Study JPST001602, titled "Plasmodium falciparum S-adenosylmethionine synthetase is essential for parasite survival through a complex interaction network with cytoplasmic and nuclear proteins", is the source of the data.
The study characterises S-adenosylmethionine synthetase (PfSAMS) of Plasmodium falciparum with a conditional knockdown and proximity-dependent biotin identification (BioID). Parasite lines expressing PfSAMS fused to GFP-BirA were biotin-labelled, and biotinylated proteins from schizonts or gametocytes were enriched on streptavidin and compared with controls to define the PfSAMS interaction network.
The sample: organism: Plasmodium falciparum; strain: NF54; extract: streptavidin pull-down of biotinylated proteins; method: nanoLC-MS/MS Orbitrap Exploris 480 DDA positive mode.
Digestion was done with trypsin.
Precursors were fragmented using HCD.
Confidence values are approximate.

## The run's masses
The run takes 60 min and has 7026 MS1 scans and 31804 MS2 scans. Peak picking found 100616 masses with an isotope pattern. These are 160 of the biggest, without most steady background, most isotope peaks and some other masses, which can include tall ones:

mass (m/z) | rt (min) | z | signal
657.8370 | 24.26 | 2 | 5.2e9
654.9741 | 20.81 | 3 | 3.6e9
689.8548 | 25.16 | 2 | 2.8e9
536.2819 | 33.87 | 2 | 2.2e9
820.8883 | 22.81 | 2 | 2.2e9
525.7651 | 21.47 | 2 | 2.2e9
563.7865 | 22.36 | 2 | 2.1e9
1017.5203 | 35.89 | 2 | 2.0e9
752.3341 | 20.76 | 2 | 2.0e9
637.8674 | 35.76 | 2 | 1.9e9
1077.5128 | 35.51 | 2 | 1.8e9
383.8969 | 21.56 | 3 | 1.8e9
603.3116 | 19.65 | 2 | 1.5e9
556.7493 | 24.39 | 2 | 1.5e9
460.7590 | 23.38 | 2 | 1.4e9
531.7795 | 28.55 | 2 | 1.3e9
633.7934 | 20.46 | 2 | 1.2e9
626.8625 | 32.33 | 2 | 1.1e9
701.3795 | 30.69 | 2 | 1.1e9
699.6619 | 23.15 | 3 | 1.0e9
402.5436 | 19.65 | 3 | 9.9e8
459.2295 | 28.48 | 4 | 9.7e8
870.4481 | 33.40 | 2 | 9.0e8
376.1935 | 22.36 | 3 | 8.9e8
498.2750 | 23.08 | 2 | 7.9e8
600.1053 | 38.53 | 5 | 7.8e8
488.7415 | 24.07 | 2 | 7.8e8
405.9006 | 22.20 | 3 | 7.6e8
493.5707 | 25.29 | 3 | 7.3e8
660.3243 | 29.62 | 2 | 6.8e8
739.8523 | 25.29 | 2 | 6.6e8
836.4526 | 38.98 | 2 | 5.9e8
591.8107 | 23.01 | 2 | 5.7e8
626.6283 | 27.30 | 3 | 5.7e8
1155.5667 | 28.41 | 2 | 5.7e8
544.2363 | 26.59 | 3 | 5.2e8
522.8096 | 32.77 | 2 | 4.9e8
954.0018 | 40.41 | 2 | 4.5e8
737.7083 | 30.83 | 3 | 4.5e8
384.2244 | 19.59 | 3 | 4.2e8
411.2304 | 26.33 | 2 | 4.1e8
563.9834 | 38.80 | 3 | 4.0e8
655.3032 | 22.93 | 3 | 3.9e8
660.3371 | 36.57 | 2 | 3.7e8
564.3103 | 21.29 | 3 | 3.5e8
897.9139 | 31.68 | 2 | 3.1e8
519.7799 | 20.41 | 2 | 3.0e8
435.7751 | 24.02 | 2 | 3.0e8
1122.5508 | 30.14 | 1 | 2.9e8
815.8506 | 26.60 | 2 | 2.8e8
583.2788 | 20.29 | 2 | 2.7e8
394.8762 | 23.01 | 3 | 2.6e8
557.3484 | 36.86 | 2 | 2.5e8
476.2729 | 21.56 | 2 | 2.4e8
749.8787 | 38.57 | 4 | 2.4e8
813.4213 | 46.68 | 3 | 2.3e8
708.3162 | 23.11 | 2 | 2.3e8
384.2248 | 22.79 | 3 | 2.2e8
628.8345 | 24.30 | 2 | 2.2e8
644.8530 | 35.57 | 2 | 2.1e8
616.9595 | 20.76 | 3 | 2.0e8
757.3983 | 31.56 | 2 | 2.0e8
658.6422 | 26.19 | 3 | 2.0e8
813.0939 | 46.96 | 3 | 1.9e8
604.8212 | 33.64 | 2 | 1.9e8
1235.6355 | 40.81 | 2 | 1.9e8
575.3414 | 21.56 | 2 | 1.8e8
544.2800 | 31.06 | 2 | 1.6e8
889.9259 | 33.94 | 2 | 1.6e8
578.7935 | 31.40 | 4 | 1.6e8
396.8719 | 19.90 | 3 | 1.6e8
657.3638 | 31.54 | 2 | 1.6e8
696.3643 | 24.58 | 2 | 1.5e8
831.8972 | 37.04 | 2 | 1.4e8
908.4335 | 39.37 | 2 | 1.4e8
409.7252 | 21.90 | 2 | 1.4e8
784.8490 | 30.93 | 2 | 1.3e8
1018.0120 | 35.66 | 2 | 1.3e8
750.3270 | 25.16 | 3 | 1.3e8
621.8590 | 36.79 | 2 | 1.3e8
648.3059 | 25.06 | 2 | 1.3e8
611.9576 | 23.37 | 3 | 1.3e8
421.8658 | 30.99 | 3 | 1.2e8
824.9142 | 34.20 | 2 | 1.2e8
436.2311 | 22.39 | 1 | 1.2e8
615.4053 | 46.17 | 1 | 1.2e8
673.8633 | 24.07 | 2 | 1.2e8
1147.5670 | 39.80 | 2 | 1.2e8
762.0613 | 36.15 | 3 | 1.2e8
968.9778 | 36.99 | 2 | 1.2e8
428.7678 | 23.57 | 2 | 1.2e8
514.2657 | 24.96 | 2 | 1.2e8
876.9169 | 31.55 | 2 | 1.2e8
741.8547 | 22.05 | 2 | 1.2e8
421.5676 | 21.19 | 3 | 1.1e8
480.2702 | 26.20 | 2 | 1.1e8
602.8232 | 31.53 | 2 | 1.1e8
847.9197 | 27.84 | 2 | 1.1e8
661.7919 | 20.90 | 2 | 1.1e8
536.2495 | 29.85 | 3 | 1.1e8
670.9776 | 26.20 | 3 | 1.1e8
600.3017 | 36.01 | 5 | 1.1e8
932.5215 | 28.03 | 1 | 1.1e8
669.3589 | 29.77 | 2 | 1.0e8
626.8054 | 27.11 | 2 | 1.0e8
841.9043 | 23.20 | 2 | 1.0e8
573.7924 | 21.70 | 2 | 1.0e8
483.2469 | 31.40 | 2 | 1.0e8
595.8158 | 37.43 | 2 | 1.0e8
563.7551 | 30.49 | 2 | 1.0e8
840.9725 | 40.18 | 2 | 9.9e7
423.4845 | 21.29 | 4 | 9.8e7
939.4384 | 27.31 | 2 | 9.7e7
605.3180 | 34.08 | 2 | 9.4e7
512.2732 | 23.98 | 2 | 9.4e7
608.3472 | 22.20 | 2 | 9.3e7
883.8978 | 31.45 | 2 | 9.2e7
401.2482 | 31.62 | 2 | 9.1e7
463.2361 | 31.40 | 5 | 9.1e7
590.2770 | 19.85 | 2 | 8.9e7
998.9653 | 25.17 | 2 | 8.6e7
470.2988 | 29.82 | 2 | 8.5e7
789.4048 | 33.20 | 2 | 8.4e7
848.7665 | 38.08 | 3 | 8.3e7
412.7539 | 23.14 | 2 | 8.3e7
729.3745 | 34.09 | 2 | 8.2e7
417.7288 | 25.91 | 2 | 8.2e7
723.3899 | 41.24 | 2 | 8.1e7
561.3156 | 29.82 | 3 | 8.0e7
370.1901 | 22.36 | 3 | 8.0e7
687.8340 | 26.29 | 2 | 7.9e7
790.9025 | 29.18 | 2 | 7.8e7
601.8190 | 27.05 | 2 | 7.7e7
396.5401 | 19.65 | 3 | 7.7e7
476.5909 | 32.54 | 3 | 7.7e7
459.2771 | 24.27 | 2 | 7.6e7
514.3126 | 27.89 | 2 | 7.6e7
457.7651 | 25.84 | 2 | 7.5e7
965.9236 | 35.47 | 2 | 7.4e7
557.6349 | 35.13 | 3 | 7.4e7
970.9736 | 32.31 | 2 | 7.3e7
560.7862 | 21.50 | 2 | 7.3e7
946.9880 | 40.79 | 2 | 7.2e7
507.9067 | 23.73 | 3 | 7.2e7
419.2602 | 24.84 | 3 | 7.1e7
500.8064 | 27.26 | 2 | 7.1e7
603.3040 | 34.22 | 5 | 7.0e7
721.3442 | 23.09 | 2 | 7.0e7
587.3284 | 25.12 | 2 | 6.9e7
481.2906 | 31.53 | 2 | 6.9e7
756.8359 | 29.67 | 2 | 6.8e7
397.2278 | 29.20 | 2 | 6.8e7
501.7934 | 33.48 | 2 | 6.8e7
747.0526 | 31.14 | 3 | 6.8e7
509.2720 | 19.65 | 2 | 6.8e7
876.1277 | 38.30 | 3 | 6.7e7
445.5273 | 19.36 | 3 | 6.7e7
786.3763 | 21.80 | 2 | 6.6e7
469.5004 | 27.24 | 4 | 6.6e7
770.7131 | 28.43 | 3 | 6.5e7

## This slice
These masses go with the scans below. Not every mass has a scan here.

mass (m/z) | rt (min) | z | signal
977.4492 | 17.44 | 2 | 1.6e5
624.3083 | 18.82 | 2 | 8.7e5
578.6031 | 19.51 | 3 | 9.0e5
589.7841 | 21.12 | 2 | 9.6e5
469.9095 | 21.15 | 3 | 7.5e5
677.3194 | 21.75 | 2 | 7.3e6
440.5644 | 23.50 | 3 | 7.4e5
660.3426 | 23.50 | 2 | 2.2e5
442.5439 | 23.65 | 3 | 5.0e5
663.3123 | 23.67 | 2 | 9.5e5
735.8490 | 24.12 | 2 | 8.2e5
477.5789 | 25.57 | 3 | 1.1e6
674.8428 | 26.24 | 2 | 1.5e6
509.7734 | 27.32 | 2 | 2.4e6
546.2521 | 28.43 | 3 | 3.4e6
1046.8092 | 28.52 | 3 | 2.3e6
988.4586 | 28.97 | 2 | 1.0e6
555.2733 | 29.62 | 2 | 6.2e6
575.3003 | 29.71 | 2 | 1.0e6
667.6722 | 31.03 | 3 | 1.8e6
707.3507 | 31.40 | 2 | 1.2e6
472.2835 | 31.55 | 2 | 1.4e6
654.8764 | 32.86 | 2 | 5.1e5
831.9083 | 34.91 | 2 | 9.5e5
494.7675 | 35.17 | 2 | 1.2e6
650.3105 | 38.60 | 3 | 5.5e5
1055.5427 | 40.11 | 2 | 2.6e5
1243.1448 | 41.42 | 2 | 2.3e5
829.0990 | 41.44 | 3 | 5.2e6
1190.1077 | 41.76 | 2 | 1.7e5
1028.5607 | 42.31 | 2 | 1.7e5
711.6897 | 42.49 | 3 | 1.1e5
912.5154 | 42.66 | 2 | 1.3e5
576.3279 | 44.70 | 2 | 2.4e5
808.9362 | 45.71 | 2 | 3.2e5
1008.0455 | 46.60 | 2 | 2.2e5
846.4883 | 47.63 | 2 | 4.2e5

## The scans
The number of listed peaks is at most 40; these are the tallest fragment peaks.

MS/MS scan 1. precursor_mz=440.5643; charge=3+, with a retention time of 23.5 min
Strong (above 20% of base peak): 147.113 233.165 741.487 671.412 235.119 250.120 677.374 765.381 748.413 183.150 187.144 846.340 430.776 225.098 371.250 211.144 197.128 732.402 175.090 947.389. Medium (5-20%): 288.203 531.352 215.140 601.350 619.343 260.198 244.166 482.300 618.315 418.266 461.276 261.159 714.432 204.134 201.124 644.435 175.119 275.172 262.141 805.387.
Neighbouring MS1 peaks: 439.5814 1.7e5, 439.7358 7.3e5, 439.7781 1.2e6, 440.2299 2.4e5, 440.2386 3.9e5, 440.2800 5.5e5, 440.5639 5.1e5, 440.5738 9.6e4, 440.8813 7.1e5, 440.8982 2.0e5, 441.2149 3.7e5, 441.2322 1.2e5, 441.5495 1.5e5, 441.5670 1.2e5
Candidates, best first:
  NYFSHPISVAGK, probability 90%
Assigned peaks:
- y1 +K, 147.11
- y2 +G, 204.13
- y3 +A, 275.17
- y5 +SV, 461.28
- y7 +PI, 671.41
- a2, 250.12
Likely interfering peptide: HPIISALK, charge 2, m/z 439.78; its peaks: b2 235.12, y2 260.20, y4 418.27, y5 531.35, y6 644.44, y7 741.49

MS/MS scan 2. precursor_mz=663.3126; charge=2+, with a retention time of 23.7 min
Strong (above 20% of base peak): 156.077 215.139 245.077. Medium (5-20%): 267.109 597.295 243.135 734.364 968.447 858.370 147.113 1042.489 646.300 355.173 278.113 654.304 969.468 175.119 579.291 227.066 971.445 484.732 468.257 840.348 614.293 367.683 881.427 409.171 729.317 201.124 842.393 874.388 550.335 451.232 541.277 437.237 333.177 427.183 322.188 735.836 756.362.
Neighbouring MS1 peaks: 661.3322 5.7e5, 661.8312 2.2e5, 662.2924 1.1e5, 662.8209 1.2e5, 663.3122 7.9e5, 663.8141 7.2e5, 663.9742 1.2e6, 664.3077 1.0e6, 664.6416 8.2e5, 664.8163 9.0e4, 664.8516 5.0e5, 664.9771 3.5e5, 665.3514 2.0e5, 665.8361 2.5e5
Candidates, best first:
  EDISFHEIAQH, probability 99%
Assigned peaks:
- y1 +H, 156.08
- y3 +AQ, 355.17
- y4 +I, 468.26
- y5 +E, 597.30
- y6 +H, 734.36
- y6 2+, 367.68
- y7 +F, 881.43
- y8 +S, 968.45
- y8 2+, 484.73
- y9 2+ +I, 541.28
- b2 +ED, 245.08
- b6, 729.32
- b7 +E, 858.37
- b8 +I, 971.45
- b9 +A, 1042.49
- y2-NH3, 267.11
- y4-NH3, 451.23
- y5-H2O, 579.29
- b2-H2O, 227.07
- b4-H2O, 427.18
- b7-H2O, 840.35
- p-H2O 2+, 654.30
- IS internal, 201.12
- EI-CO internal, 215.14
- EI internal, 243.14

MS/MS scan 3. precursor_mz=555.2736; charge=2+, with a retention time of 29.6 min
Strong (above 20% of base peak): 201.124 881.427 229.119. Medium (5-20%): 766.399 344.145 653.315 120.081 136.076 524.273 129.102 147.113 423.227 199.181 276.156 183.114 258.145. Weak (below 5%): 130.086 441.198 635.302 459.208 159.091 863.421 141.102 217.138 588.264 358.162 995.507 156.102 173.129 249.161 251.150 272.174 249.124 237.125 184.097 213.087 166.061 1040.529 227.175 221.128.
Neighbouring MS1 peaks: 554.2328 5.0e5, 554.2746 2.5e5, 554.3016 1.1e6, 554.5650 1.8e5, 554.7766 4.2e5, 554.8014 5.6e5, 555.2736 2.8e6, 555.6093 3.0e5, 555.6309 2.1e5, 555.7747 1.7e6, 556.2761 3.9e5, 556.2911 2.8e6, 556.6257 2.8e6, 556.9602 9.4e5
Candidates, best first:
  DLDIETFEK, probability 99%
Assigned peaks:
- y1 +K, 147.11
- y2 +E, 276.16
- y3 +F, 423.23
- y4 +T, 524.27
- y5 +E, 653.32
- y6 +I, 766.40
- y7 +D, 881.43
- b2 +DL, 229.12
- b3 +D, 344.15
- y1-H2O, 129.10
- y1-NH3, 130.09
- y2-H2O, 258.15
- y5-H2O, 635.30
- y7-H2O, 863.42
- a2, 201.12
- TF-CO internal, 221.13
- TF internal, 249.12
- DIE internal, 358.16
- DIET internal, 459.21
- immonium F, 120.08

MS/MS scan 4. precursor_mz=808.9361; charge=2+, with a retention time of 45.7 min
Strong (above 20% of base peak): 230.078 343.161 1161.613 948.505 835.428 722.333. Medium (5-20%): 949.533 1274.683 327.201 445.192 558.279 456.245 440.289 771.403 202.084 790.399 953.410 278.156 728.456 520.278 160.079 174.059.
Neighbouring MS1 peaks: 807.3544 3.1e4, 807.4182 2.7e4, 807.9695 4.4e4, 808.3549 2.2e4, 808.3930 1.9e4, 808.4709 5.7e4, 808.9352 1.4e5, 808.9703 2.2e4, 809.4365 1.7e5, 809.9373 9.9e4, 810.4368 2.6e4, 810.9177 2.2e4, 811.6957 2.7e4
Candidates, best first:
  DNIINVIISDEIMK, probability 99%
Assigned peaks:
- y2 +MK, 278.16
- y4 +EI, 520.28
- y6 +SD, 722.33
- y7 +I, 835.43
- y8 +I, 948.51
- y10 +NV, 1161.61
- y11 +I, 1274.68
- b2 +DN, 230.08
- b3 +I, 343.16
- b4 +I, 456.25
- a2, 202.08
- INV internal, 327.20
- IINV internal, 440.29
- ISDE internal, 445.19

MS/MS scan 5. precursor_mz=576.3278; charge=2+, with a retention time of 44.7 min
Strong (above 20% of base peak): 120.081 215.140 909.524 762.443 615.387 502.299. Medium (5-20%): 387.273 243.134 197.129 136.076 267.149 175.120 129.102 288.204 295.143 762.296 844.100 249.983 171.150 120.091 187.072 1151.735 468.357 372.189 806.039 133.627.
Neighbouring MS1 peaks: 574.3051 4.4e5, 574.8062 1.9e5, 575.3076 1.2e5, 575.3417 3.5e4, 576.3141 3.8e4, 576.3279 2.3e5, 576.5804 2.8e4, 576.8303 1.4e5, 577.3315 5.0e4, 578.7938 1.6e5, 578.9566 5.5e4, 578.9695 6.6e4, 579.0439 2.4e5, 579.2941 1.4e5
Candidates, best first:
  EIFFLDVLR, probability 99%
Assigned peaks:
- y1 +R, 175.12
- y2 +L, 288.20
- y3 +V, 387.27
- y4 +D, 502.30
- y5 +L, 615.39
- y7 +FF, 909.52
- b2 +EI, 243.13
- b3-H2O, 372.19
- a2, 215.14
- FF-CO internal, 267.15
- FF internal, 295.14
- immonium F, 120.08

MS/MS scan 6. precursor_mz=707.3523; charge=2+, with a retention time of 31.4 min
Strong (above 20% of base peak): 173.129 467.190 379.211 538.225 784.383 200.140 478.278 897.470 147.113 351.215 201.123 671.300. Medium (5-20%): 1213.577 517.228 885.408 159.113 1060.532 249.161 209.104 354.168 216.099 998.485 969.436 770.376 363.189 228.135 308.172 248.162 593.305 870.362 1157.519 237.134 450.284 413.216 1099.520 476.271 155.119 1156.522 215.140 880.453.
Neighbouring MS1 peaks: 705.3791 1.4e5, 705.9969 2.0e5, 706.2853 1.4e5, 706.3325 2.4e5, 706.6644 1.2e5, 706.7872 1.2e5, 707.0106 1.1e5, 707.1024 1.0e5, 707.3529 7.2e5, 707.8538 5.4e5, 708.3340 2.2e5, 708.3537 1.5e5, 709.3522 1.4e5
Candidates, best first:
  [-17.0265]-QEIYLLEEHEK, probability 99%
Assigned peaks:
- y1 +K, 147.11
- y3 +HE, 413.22
- y5 +EE, 671.30
- y6 +L, 784.38
- y7 +L, 897.47
- y8 +Y, 1060.53
- b3 +[-17.0265]-QEI, 354.17
- b4 +Y, 517.23
- y7-NH3, 880.45

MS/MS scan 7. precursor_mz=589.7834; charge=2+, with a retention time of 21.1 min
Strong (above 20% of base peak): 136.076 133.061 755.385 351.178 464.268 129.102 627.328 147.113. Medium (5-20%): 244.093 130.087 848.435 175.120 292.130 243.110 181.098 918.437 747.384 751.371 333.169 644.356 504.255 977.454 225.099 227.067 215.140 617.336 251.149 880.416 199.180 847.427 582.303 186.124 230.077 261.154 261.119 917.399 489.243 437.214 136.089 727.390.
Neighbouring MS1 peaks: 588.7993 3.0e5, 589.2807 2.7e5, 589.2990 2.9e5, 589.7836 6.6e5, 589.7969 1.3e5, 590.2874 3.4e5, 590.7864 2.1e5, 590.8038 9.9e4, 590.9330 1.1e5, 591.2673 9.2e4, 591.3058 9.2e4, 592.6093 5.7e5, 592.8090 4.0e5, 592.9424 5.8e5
Candidates, best first:
  NVHLYQYQN, probability 99%
Assigned peaks:
- y1 +N, 133.06
- y2 +Q, 261.12
- b3 +NVH, 351.18
- b4 +L, 464.27
- b5 +Y, 627.33
- b6 +Q, 755.39
- b7 +Y, 918.44
- y2-H2O, 243.11
- y2-NH3, 244.09
- b3-H2O, 333.17
- a2, 186.12
- a6, 727.39
- HL internal, 251.15
- YQ internal, 292.13
- immonium Y, 136.08

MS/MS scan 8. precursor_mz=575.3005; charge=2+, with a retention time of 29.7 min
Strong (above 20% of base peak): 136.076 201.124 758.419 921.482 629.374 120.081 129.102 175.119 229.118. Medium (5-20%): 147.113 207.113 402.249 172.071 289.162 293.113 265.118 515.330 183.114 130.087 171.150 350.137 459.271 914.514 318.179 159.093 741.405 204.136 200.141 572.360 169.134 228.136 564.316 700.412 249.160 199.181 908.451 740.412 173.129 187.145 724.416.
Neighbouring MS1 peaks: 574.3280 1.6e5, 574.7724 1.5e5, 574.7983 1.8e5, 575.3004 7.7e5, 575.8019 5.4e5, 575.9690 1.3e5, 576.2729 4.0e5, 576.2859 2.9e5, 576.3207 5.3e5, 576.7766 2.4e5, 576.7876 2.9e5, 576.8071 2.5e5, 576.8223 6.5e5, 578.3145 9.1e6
Candidates, best first:
  DLYENLINR, probability 99%
Assigned peaks:
- y1 +R, 175.12
- y2 +N, 289.16
- y3 +I, 402.25
- y4 +L, 515.33
- y5 +N, 629.37
- y6 +E, 758.42
- y7 +Y, 921.48
- b2 +DL, 229.12
- y6-H2O, 740.41
- a2, 201.12
- NL-CO internal, 200.14
- NL internal, 228.14
- YE-CO internal, 265.12
- YE internal, 293.11
- immonium Y, 136.08

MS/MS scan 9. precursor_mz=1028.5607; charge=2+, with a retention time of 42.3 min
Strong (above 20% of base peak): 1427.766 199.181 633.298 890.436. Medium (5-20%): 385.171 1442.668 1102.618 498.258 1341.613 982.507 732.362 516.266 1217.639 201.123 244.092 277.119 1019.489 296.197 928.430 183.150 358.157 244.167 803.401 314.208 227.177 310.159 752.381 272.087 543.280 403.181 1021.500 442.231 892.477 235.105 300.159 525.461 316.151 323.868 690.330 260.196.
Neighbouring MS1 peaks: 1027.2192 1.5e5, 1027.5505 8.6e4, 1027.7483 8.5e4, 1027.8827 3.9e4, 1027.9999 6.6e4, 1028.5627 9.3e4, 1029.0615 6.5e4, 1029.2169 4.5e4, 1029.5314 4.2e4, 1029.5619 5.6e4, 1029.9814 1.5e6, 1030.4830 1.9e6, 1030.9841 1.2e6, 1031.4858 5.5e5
Candidates, best first:
  ILSDSLPLDSLLVEDTTPK, probability 90%
Assigned peaks:
- y2 +PK, 244.17
- y6, 690.33
- y10, 1102.62
- y11 +D, 1217.64
- y13 +PL, 1427.77
- b2 +IL, 227.18
- b3 +S, 314.21
- b5 +DS, 516.27
- y5-H2O, 543.28
- b3-H2O, 296.20
- b5-H2O, 498.26
- a2, 199.18
- LS internal, 201.12
- TTP internal, 300.16
- LSD internal, 316.15
- LSDS internal, 403.18

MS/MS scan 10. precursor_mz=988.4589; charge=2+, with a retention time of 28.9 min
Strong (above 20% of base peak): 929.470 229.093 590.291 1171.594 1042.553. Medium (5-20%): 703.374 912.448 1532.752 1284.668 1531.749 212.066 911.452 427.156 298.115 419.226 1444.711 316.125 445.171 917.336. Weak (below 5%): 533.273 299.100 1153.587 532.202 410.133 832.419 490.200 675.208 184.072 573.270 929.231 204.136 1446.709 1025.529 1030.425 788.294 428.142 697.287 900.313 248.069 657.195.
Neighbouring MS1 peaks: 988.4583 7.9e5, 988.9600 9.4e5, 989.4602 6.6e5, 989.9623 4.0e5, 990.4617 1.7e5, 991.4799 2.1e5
Candidates, best first:
  NNSESC[+57.0215]IELPEIGNNTGK, probability 99%
Assigned peaks:
- y2 +GK, 204.14
- y4 +NT, 419.23
- y5 +N, 533.27
- y6 +G, 590.29
- y7 +I, 703.37
- y8 +E, 832.42
- y9 +P, 929.47
- y10 +L, 1042.55
- y11 +E, 1171.59
- y12 +I, 1284.67
- y13 +C[+57.0215], 1444.71
- y14 +S, 1531.75
- b2 +NN, 229.09
- b3 +S, 316.13
- b4 +E, 445.17
- b5 +S, 532.20
- y6-NH3, 573.27
- y9-H2O, 911.45
- y9-NH3, 912.45
- y10-NH3, 1025.53
- y11-H2O, 1153.59
- b2-NH3, 212.07
- b3-H2O, 298.12
- b3-NH3, 299.10
- b4-H2O, 427.16
- b4-NH3, 428.14
- b6-NH3, 675.21
- b7-NH3, 788.29
- b8-NH3, 917.34
- b9-NH3, 1030.43
- SC[+57.0215] internal, 248.07
- ESC[+57.0215]I internal, 490.20
- y14 isotope, 1532.75

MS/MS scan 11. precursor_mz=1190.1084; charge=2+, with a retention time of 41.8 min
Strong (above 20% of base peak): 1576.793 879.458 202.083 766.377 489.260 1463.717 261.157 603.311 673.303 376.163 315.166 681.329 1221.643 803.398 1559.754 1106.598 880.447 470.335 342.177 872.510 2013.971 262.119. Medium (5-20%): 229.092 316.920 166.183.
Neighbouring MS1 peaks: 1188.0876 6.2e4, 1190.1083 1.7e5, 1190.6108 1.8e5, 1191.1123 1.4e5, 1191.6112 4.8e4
Candidates, best first:
  SNIFNNILNENNILYNDINK, probability 99%
Assigned peaks:
- y2 +NK, 261.16
- y4 +DI, 489.26
- y5 +N, 603.31
- y6 +Y, 766.38
- y7 +L, 879.46
- y9 +NI, 1106.60
- y12 +NEN, 1463.72
- y13 +L, 1576.79
- b2 +SN, 202.08
- b3 +I, 315.17
- b7, 803.40
- y13-NH3, 1559.75
- b6-NH3, 673.30
- NN internal, 229.09
- FN internal, 262.12
- NNI internal, 342.18
- FNN internal, 376.16

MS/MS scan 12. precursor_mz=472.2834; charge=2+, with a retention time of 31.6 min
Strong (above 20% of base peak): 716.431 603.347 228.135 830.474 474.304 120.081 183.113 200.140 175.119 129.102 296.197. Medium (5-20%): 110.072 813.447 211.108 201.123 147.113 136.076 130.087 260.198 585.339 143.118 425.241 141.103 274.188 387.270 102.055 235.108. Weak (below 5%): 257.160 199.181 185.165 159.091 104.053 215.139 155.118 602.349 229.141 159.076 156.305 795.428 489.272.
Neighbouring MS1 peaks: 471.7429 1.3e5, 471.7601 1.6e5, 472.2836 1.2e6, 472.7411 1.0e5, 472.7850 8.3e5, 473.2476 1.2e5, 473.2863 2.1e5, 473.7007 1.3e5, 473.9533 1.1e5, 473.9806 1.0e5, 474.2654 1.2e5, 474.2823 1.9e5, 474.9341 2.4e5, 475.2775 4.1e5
Candidates, best first:
  INIESLVR, probability 99%
Assigned peaks:
- y1 +R, 175.12
- y2 +V, 274.19
- y3 +L, 387.27
- y4 +S, 474.30
- y5 +E, 603.35
- y6 +I, 716.43
- y7 +N, 830.47
- b2 +IN, 228.14
- y2-NH3, 257.16
- y4-NH3 2+, 229.14
- y5-H2O, 585.34
- y7-NH3, 813.45
- b2-NH3, 211.11
- a2, 200.14
- SL-H2O internal, 183.11
- SL internal, 201.12
- immonium E, 102.06

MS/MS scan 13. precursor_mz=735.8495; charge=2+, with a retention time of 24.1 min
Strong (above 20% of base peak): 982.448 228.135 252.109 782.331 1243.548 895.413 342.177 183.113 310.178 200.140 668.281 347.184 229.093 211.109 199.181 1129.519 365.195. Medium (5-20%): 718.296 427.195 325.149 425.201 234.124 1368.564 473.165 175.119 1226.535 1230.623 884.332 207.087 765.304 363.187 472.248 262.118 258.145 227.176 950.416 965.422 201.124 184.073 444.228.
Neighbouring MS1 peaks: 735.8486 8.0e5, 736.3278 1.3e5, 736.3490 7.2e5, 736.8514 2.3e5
Candidates, best first:
  LNNFSINNEDYK, probability 99%
Assigned peaks:
- y2 +YK, 310.18
- y3 +D, 425.20
- y5 +NE, 668.28
- y6 +N, 782.33
- y7 +I, 895.41
- y8 +S, 982.45
- y9 +F, 1129.52
- y10 +N, 1243.55
- b2 +LN, 228.14
- b3 +N, 342.18
- y6-NH3, 765.30
- y8-NH3, 965.42
- y10-NH3, 1226.54
- b2-NH3, 211.11
- b3-NH3, 325.15
- a2, 200.14
- SI-H2O internal, 183.11
- SI internal, 201.12
- NN internal, 229.09
- NF-CO internal, 234.12
- NF internal, 262.12
- NNED internal, 473.17

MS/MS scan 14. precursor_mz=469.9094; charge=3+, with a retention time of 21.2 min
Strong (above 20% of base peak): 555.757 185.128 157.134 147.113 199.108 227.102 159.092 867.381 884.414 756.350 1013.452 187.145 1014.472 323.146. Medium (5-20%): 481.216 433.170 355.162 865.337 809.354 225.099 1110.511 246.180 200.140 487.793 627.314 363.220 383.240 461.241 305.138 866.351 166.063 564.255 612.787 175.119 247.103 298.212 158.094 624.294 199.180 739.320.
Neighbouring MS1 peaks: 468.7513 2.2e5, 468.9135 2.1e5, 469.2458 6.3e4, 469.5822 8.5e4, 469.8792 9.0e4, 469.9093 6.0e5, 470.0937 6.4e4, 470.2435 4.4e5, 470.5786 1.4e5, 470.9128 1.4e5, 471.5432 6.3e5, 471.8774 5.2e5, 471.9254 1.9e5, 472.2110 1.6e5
Candidates, best first:
  LALPEQEDEHVK, probability 99%
Assigned peaks:
- y1 +K, 147.11
- y2 +V, 246.18
- y3 +H, 383.24
- y5 +DE, 627.31
- y6 +E, 756.35
- y7 +Q, 884.41
- y8 +E, 1013.45
- y9 +P, 1110.51
- y9 2+, 555.76
- b2 +LA, 185.13
- b3 +L, 298.21
- y6-NH3, 739.32
- y7-NH3, 867.38
- a2, 157.13
- PE-CO internal, 199.11
- PE internal, 227.10
- PEQ internal, 355.16

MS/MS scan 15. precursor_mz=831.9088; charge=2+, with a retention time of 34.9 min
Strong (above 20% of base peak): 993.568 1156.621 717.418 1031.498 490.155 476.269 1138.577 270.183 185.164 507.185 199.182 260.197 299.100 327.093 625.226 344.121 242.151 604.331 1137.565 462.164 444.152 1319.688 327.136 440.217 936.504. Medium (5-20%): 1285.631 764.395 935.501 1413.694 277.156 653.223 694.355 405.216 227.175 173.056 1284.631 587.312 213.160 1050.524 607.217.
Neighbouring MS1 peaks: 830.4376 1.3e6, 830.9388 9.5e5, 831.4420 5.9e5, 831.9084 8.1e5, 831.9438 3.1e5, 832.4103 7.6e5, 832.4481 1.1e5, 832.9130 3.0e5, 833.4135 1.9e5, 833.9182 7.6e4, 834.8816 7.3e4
Candidates, best first:
  N[+0.9840]GGNYYYILQTDIK, probability 85%
  none of these, probability 15%
Assigned peaks:
- y2 +IK, 260.20
- y4 +TD, 476.27
- y5 +Q, 604.33
- y6 +L, 717.42
- y8 +YI, 993.57
- y9 +Y, 1156.62
- y10 +Y, 1319.69
- b2 +N[+0.9840]G, 173.06
- b4 +GN, 344.12
- b5 +Y, 507.19
- y5-NH3, 587.31
- b4-NH3, 327.09
- b5-NH3, 490.16
- b6-NH3, 653.22
- IL-CO internal, 199.18
- IL internal, 227.18
- LQ internal, 242.15
- YI internal, 277.16
- YY internal, 327.14
- YYI internal, 440.22

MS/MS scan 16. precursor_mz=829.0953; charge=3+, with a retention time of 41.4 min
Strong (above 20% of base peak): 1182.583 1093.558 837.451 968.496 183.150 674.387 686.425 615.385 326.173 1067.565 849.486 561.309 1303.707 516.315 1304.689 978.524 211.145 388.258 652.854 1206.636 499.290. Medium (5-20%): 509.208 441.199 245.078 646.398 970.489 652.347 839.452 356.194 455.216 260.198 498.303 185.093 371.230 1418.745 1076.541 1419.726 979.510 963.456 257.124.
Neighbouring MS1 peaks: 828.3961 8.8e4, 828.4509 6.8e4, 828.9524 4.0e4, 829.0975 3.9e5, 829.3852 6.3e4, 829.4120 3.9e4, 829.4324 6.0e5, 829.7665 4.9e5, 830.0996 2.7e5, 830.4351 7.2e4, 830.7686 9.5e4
Candidates, best first:
  KGFEVIYMVDPIDEYAVQQLK, probability 99%
Assigned peaks:
- y2 +LK, 260.20
- y3 +Q, 388.26
- y4 +Q, 516.32
- y5 +V, 615.39
- y6 +A, 686.43
- y7 +Y, 849.49
- y8 +E, 978.52
- y9 +D, 1093.56
- y10 +I, 1206.64
- y11 +P, 1303.71
- y11 2+, 652.35
- b5, 561.31
- b6 +I, 674.39
- b7 +Y, 837.45
- b8 +M, 968.50
- b9 +V, 1067.57
- b10 +D, 1182.58
- y3-NH3, 371.23
- y4-H2O, 498.30
- y4-NH3, 499.29
- y9-NH3, 1076.54
- a6, 646.40
- PI-CO internal, 183.15
- PI internal, 211.15
- DE internal, 245.08
- QQ internal, 257.12
- DPI internal, 326.17
- VQQ internal, 356.19
- DPID internal, 441.20
- PIDE internal, 455.22
- YMVD internal, 509.21
- y11 2+ isotope, 652.85

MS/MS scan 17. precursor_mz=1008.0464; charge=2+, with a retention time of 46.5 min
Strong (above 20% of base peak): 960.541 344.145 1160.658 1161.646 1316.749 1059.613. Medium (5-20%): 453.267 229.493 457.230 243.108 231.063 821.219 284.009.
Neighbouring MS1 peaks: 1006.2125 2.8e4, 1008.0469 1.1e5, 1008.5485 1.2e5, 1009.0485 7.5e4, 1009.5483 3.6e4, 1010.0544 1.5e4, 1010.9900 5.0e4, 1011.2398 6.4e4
Candidates, best first:
  DDILNQGVTVPEILDFVK, probability 90%
Assigned peaks:
- y8, 960.54
- y9 +V, 1059.61
- y10 +T, 1160.66
- y12 +GV, 1316.75
- b2 +DD, 231.06
- b3 +I, 344.15
- b4 +L, 457.23
- NQ internal, 243.11

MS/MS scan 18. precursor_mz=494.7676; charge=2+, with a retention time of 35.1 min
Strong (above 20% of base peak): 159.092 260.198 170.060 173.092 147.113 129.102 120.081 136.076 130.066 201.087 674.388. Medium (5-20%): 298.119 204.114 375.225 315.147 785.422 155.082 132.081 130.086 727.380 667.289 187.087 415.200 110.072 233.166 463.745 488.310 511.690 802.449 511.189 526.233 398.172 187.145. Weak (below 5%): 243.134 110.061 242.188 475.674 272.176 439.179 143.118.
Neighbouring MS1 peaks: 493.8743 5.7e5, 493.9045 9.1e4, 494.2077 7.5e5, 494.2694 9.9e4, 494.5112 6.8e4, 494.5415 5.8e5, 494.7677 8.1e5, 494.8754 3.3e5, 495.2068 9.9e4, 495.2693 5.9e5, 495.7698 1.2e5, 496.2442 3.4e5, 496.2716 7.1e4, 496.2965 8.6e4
Candidates, best first:
  WQWIDLK, probability 99%
Assigned peaks:
- y1 +K, 147.11
- y2 +L, 260.20
- y3 +D, 375.23
- y4 +I, 488.31
- y5 +W, 674.39
- y6 +Q, 802.45
- b2 +WQ, 315.15
- y1-H2O, 129.10
- y1-NH3, 130.09
- y2-H2O, 242.19
- y6-NH3, 785.42
- b2-NH3, 298.12
- WID internal, 415.20
- immonium W, 159.09

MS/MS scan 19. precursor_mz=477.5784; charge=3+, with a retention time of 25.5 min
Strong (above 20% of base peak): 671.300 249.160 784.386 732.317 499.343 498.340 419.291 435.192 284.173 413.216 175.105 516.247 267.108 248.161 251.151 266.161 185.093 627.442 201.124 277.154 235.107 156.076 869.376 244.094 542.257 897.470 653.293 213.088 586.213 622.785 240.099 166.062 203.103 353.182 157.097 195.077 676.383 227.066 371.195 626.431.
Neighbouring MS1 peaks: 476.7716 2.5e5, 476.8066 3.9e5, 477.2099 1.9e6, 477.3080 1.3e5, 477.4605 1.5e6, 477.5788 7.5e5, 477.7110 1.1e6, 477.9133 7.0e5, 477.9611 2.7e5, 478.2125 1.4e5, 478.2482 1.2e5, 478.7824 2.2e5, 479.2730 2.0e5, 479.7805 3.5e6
Relative to scan 6, this peptide measures about 17.02 Da heavier. Shared peaks include that scan's y3, y5, y6 and y7. Moved by the same mass: scan 6's b3 to 371.20.
Candidates, best first:
  QEIYLLEEHEK, probability 98%
Assigned peaks:
- y3 +HEK, 413.22
- y4 +E, 542.26
- y5 +E, 671.30
- y6 +L, 784.39
- y7 +L, 897.47
- b3 +QEI, 371.20
- y5-H2O, 653.29
- b2-H2O, 240.10
- b3-H2O, 353.18
- b4-H2O, 516.25

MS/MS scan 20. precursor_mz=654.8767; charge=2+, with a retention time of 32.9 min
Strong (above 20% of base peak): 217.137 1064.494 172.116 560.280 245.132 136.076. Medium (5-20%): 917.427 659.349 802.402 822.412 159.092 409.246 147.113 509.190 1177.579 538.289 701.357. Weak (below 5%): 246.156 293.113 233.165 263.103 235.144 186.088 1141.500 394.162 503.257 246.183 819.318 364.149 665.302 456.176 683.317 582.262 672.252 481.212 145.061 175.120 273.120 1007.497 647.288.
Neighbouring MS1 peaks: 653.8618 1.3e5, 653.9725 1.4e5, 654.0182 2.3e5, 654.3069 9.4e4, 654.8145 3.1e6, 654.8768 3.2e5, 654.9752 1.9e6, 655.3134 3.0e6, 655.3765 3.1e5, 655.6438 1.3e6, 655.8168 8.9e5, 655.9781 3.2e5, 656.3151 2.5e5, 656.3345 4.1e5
Candidates, best first: unknown

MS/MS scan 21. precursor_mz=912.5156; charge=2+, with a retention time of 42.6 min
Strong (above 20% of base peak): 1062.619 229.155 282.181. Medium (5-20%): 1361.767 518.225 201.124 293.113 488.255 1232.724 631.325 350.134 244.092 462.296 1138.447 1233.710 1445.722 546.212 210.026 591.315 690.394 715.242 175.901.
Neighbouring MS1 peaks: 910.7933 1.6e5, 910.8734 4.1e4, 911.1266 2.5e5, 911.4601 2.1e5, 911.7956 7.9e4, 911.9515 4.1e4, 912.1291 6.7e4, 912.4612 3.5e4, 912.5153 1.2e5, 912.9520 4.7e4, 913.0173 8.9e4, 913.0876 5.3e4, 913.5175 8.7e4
Candidates, best first:
  LSVYEGIPLYNIITTK, probability 90%
Assigned peaks:
- y4, 462.30
- y9, 1062.62
- y11 +GI, 1232.72
- y12 +E, 1361.77
- b2 +LS, 201.12
- b3-H2O, 282.18
- YE internal, 293.11
- YEG internal, 350.13

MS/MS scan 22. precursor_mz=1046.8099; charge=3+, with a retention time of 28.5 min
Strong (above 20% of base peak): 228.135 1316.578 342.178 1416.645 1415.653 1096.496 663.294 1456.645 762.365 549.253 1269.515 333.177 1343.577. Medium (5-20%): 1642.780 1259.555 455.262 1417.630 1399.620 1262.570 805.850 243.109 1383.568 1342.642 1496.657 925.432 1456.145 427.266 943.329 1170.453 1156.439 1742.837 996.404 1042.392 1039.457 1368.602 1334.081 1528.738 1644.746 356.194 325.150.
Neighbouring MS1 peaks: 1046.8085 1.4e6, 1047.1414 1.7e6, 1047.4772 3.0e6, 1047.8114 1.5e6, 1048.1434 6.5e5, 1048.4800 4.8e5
Candidates, best first:
  VQNLC[+57.0215]GDDTADHAVNIVGYGNYVNSEGEK, probability 99%
Assigned peaks:
- y3 +GEK, 333.18
- y5 +SE, 549.25
- y6 +N, 663.29
- y7 +V, 762.37
- y8 +Y, 925.43
- y10 +GN, 1096.50
- y11 +Y, 1259.56
- y12 +G, 1316.58
- y13 +V, 1415.65
- y14 +I, 1528.74
- y15 +N, 1642.78
- y24 2+, 1262.57
- y27 2+ +NLC[+57.0215], 1456.15
- b2 +VQ, 228.14
- b3 +N, 342.18
- b4 +L, 455.26
- b14, 1496.66
- b15 2+ +N, 805.85
- y25-NH3 2+, 1334.08
- b3-NH3, 325.15
- a4, 427.27
- QN internal, 243.11
- QNL internal, 356.19
- y13 isotope, 1416.65
- y27 2+ isotope, 1456.65

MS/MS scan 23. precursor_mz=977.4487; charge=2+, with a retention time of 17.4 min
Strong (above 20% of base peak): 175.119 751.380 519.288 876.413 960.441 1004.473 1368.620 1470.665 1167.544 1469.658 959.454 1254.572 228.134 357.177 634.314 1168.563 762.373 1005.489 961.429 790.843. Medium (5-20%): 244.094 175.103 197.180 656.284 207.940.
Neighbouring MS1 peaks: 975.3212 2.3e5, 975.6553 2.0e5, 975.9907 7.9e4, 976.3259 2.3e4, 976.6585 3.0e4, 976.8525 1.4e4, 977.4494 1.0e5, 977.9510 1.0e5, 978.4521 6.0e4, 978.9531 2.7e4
Candidates, best first:
  INEQTNSYQNQDGSSLR, probability 99%
Assigned peaks:
- y1 +R, 175.12
- y5, 519.29
- y6 +D, 634.31
- y7 +Q, 762.37
- y8 +N, 876.41
- y9 +Q, 1004.47
- y10 +Y, 1167.54
- y11 +S, 1254.57
- y12 +N, 1368.62
- y13 +T, 1469.66
- b2 +IN, 228.13
- b3 +E, 357.18
- y14-NH3 2+, 790.84
- NE internal, 244.09
- y13 isotope, 1470.67

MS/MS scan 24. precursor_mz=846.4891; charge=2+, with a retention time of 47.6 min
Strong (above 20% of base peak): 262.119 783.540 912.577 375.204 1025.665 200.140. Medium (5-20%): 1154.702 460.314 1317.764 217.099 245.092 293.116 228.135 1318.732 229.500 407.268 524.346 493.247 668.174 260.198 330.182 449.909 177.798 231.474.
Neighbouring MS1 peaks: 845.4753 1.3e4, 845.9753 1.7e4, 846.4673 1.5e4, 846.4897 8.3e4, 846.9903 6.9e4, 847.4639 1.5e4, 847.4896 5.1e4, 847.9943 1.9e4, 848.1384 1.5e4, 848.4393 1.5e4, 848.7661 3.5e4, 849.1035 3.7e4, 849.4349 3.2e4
Candidates, best first:
  FNLYEIEPLITVLK, probability 99%
Assigned peaks:
- y2 +LK, 260.20
- y4 +TV, 460.31
- y7 +PLI, 783.54
- y8 +E, 912.58
- y9 +I, 1025.67
- y10 +E, 1154.70
- y11 +Y, 1317.76
- b2 +FN, 262.12
- b3 +L, 375.20
- b2-NH3, 245.09
- NL-CO internal, 200.14
- NL internal, 228.14
- YE internal, 293.12
- PLITV internal, 524.35

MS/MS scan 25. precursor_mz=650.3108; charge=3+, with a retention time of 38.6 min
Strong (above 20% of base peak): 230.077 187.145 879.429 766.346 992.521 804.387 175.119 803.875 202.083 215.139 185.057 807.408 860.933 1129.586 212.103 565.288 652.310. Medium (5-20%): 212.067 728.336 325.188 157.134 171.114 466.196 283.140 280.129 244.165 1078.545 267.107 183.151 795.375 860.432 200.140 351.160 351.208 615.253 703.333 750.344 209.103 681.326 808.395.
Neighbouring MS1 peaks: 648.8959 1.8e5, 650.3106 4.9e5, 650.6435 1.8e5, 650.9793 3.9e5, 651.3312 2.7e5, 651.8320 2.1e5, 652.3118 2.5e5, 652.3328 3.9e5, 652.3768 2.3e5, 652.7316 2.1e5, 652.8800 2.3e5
Candidates, best first:
  DNLSNFEHIINSFQDR, probability 99%
Assigned peaks:
- y1 +R, 175.12
- y4 2+ +FQD, 283.14
- y5 +S, 652.31
- y6 +N, 766.35
- y7 +I, 879.43
- y8 +I, 992.52
- y9 +H, 1129.59
- y9 2+, 565.29
- y11 2+ +FE, 703.33
- y13 2+ +SN, 803.88
- y14 2+ +L, 860.43
- b2 +DN, 230.08
- y13-NH3 2+, 795.38
- b2-H2O, 212.07
- a2, 202.08
- EH internal, 267.11
- y14 2+ isotope, 860.93

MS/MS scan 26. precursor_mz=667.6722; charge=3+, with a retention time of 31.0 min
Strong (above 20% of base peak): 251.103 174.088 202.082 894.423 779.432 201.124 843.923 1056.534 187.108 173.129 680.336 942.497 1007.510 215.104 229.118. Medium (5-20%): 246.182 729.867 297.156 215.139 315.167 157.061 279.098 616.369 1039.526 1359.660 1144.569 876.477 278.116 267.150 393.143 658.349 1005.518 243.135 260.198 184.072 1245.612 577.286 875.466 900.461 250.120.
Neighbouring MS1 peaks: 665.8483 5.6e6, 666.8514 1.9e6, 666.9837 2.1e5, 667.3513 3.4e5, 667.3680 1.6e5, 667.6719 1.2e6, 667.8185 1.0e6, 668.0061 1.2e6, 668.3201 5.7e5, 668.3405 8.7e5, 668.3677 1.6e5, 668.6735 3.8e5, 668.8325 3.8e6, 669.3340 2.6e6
Candidates, best first:
  NSIDIVNTHISMVSDEVK, probability 99%
Assigned peaks:
- y2 +VK, 246.18
- y5 +SDE, 577.29
- y8 +SMV, 894.42
- y9 +I, 1007.51
- y10 +H, 1144.57
- y11 +T, 1245.61
- y12 +N, 1359.66
- y12 2+, 680.34
- y13 2+ +V, 729.87
- y15 2+ +DI, 843.92
- y16 2+ +I, 900.46
- b2 +NS, 202.08
- b3 +I, 315.17
- b2-H2O, 184.07
- b3-H2O, 297.16
- a2, 174.09
- SI-CO internal, 173.13
- VS internal, 187.11
- SI internal, 201.12
- ID internal, 229.12

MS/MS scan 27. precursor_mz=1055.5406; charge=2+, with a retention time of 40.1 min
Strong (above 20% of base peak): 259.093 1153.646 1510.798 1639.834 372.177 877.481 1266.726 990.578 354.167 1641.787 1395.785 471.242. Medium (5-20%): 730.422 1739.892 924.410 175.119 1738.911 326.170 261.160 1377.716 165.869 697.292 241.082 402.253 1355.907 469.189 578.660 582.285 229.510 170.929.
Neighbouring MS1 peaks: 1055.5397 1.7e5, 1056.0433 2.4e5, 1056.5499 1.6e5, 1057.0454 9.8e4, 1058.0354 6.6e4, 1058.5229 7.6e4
Candidates, best first:
  EEIVEN[+0.9840]EIYIFTNINIR, probability 99%
Assigned peaks:
- y1 +R, 175.12
- y3 +NI, 402.25
- y6 +TNI, 730.42
- y7 +F, 877.48
- y8 +I, 990.58
- y9 +Y, 1153.65
- y10 +I, 1266.73
- y11 +E, 1395.79
- y12 +N[+0.9840], 1510.80
- y13 +E, 1639.83
- y14 +V, 1738.91
- b2 +EE, 259.09
- b3 +I, 372.18
- b4 +V, 471.24
- b2-H2O, 241.08
- b3-H2O, 354.17
- b5-H2O, 582.29
- IF internal, 261.16

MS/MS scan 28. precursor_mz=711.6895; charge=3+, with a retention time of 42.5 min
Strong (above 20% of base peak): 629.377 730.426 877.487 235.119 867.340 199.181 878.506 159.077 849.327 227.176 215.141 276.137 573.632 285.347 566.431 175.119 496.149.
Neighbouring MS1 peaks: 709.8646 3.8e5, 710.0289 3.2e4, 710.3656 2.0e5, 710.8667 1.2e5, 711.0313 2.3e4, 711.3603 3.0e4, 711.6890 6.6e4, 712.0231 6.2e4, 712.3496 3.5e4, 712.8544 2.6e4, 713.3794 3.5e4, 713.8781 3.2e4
Candidates, best first: unknown

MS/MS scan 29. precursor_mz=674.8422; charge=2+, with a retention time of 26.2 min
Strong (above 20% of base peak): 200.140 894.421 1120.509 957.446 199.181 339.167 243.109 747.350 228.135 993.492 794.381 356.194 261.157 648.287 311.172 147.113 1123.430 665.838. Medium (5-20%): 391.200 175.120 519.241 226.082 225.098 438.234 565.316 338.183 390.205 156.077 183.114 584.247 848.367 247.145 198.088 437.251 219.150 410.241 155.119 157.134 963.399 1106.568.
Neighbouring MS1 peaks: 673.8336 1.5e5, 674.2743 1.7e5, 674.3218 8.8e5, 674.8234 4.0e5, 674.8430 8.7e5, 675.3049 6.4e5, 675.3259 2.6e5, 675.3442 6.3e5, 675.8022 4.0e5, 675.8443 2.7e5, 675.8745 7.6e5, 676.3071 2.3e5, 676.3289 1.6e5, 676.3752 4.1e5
Candidates, best first:
  QNLVFVEEENK, probability 99%
Assigned peaks:
- y1 +K, 147.11
- y2 +N, 261.16
- y3 +E, 390.21
- y4 +E, 519.24
- y5 +E, 648.29
- y6 +V, 747.35
- y7 +F, 894.42
- y8 +V, 993.49
- y9 +L, 1106.57
- b2 +QN, 243.11
- b3 +L, 356.19
- b2-H2O, 225.10
- b2-NH3, 226.08
- b3-H2O, 338.18
- b3-NH3, 339.17
- b4-H2O, 437.25
- b4-NH3, 438.23
- p-H2O 2+, 665.84
- VF-CO internal, 219.15
- VF internal, 247.15
Likely interfering peptide: NLYYNDNYLR, charge 2, m/z 674.32; its peaks: y1 175.12, b2 228.14, b3 391.20, y6 794.38, y7 957.45, y8 1120.51

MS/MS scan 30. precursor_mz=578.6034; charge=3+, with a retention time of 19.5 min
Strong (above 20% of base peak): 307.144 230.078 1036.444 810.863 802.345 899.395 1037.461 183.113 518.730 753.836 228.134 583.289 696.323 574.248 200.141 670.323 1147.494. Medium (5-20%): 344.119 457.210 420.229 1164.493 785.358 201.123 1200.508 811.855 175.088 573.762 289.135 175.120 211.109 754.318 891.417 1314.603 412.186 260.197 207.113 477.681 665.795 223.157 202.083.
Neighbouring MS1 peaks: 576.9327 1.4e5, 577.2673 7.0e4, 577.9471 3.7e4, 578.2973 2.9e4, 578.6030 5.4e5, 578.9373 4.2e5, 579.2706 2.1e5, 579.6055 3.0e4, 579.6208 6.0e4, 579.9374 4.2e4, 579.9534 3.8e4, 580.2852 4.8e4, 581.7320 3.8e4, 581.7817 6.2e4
Candidates, best first:
  INDNIQHNDSYLC[+57.0215]K, probability 99%
Assigned peaks:
- y2 +C[+57.0215]K, 307.14
- y3 +L, 420.23
- y4 +Y, 583.29
- y5 +S, 670.32
- y6 +D, 785.36
- y7 +N, 899.40
- y8 +H, 1036.44
- y8 2+, 518.73
- y9 +Q, 1164.49
- y11 2+ +NI, 696.32
- y12 2+ +D, 753.84
- y13 2+ +N, 810.86
- b2 +IN, 228.13
- b4 +DN, 457.21
- y2-H2O, 289.14
- y9-NH3, 1147.49
- y9-H2O 2+, 573.76
- y9-NH3 2+, 574.25
- y13-NH3 2+, 802.35
- b2-NH3, 211.11
- a2, 200.14
- ND-CO internal, 202.08
- ND internal, 230.08
- NDN internal, 344.12

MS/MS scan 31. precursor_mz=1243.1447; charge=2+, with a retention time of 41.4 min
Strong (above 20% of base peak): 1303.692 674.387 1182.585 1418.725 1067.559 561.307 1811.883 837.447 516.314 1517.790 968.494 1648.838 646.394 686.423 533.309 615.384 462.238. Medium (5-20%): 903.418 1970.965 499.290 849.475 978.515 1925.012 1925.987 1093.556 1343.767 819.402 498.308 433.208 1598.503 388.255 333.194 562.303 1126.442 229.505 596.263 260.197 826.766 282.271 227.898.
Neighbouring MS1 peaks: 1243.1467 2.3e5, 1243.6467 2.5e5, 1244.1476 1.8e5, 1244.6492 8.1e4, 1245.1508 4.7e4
Same neutral mass as scan 16, in a different charge state and at about the same time. The peaks in common include that scan's y3, y4, y5, y6, y7, y8, y9 and y11.
Candidates, best first:
  KGFEVIYMVDPIDEYAVQQLK, probability 99%
Assigned peaks:
- y2 +LK, 260.20
- y3 +Q, 388.26
- y4 +Q, 516.31
- y5 +V, 615.38
- y6 +A, 686.42
- y7 +Y, 849.48
- y8 +E, 978.52
- y9 +D, 1093.56
- y11 +PI, 1303.69
- y12 +D, 1418.73
- y13 +V, 1517.79
- y14 +M, 1648.84
- y15 +Y, 1811.88
- b3 +KGF, 333.19
- b4 +E, 462.24
- b5 +V, 561.31
- b6 +I, 674.39
- b7 +Y, 837.45
- b8 +M, 968.49
- b9 +V, 1067.56
- b10 +D, 1182.59
- y4-H2O, 498.31
- y4-NH3, 499.29
- a5, 533.31
- a6, 646.39
- GFEV internal, 433.21

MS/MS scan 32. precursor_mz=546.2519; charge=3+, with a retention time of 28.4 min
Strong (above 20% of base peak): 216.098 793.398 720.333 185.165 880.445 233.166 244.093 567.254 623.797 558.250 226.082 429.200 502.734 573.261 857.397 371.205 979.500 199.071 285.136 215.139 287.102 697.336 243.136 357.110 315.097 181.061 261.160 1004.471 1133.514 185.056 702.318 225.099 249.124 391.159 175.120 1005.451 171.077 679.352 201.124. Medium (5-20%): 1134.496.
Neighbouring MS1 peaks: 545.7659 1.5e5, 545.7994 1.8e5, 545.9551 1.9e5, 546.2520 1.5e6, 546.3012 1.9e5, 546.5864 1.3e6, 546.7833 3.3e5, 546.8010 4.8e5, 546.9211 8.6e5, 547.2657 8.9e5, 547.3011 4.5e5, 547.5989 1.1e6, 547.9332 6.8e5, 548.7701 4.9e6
Candidates, best first:
  NEFIEFHFSDSHK, probability 99%
Assigned peaks:
- y3 +SHK, 371.21
- y5 +SD, 573.26
- y6 +F, 720.33
- y7 +H, 857.40
- y7 2+, 429.20
- y8 +F, 1004.47
- y8 2+, 502.73
- y9 +E, 1133.51
- y9 2+, 567.25
- y10 2+ +I, 623.80
- y11 2+ +F, 697.34
- b2 +NE, 244.09
- b3 +F, 391.16
- y6-H2O, 702.32
- y9-H2O 2+, 558.25
- b2-H2O, 226.08
- b9-NH3, 1134.50
- a2, 216.10
- IE-CO internal, 215.14
- SH internal, 225.10
- FI-CO internal, 233.17
- IE internal, 243.14
- FI internal, 261.16
- FH internal, 285.14

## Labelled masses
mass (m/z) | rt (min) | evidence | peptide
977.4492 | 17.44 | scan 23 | INEQTNSYQNQDGSSLR
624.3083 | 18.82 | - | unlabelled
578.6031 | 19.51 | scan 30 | INDNIQHNDSYLC[+57.0215]K
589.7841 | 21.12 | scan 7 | NVHLYQYQN
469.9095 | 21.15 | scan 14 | LALPEQEDEHVK
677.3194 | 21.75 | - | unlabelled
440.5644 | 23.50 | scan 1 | NYFSHPISVAGK
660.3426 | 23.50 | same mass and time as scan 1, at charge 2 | NYFSHPISVAGK
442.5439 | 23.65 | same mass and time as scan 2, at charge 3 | EDISFHEIAQH
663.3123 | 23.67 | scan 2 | EDISFHEIAQH
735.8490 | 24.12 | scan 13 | LNNFSINNEDYK
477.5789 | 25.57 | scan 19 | QEIYLLEEHEK
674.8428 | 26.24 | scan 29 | QNLVFVEEENK
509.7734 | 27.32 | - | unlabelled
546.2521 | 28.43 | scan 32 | NEFIEFHFSDSHK
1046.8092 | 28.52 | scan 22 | VQNLC[+57.0215]GDDTADHAVNIVGYGNYVNSEGEK
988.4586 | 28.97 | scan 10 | NNSESC[+57.0215]IELPEIGNNTGK
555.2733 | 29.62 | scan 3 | DLDIETFEK
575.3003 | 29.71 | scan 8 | DLYENLINR
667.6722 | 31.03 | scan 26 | NSIDIVNTHISMVSDEVK
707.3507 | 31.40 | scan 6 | [-17.0265]-QEIYLLEEHEK
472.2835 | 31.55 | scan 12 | INIESLVR
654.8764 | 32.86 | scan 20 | unlabelled
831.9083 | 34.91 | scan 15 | N[+0.9840]GGNYYYILQTDIK
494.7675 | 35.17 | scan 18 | WQWIDLK
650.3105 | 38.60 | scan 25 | DNLSNFEHIINSFQDR
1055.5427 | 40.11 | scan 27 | EEIVEN[+0.9840]EIYIFTNINIR
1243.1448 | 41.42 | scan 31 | KGFEVIYMVDPIDEYAVQQLK
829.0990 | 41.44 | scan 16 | KGFEVIYMVDPIDEYAVQQLK
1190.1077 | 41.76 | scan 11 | SNIFNNILNENNILYNDINK
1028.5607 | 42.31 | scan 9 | ILSDSLPLDSLLVEDTTPK
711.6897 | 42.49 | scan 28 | unlabelled
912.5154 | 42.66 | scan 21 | LSVYEGIPLYNIITTK
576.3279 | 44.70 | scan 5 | EIFFLDVLR
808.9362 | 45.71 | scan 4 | DNIINVIISDEIMK
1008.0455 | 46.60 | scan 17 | DDILNQGVTVPEILDFVK
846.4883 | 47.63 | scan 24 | FNLYEIEPLITVLK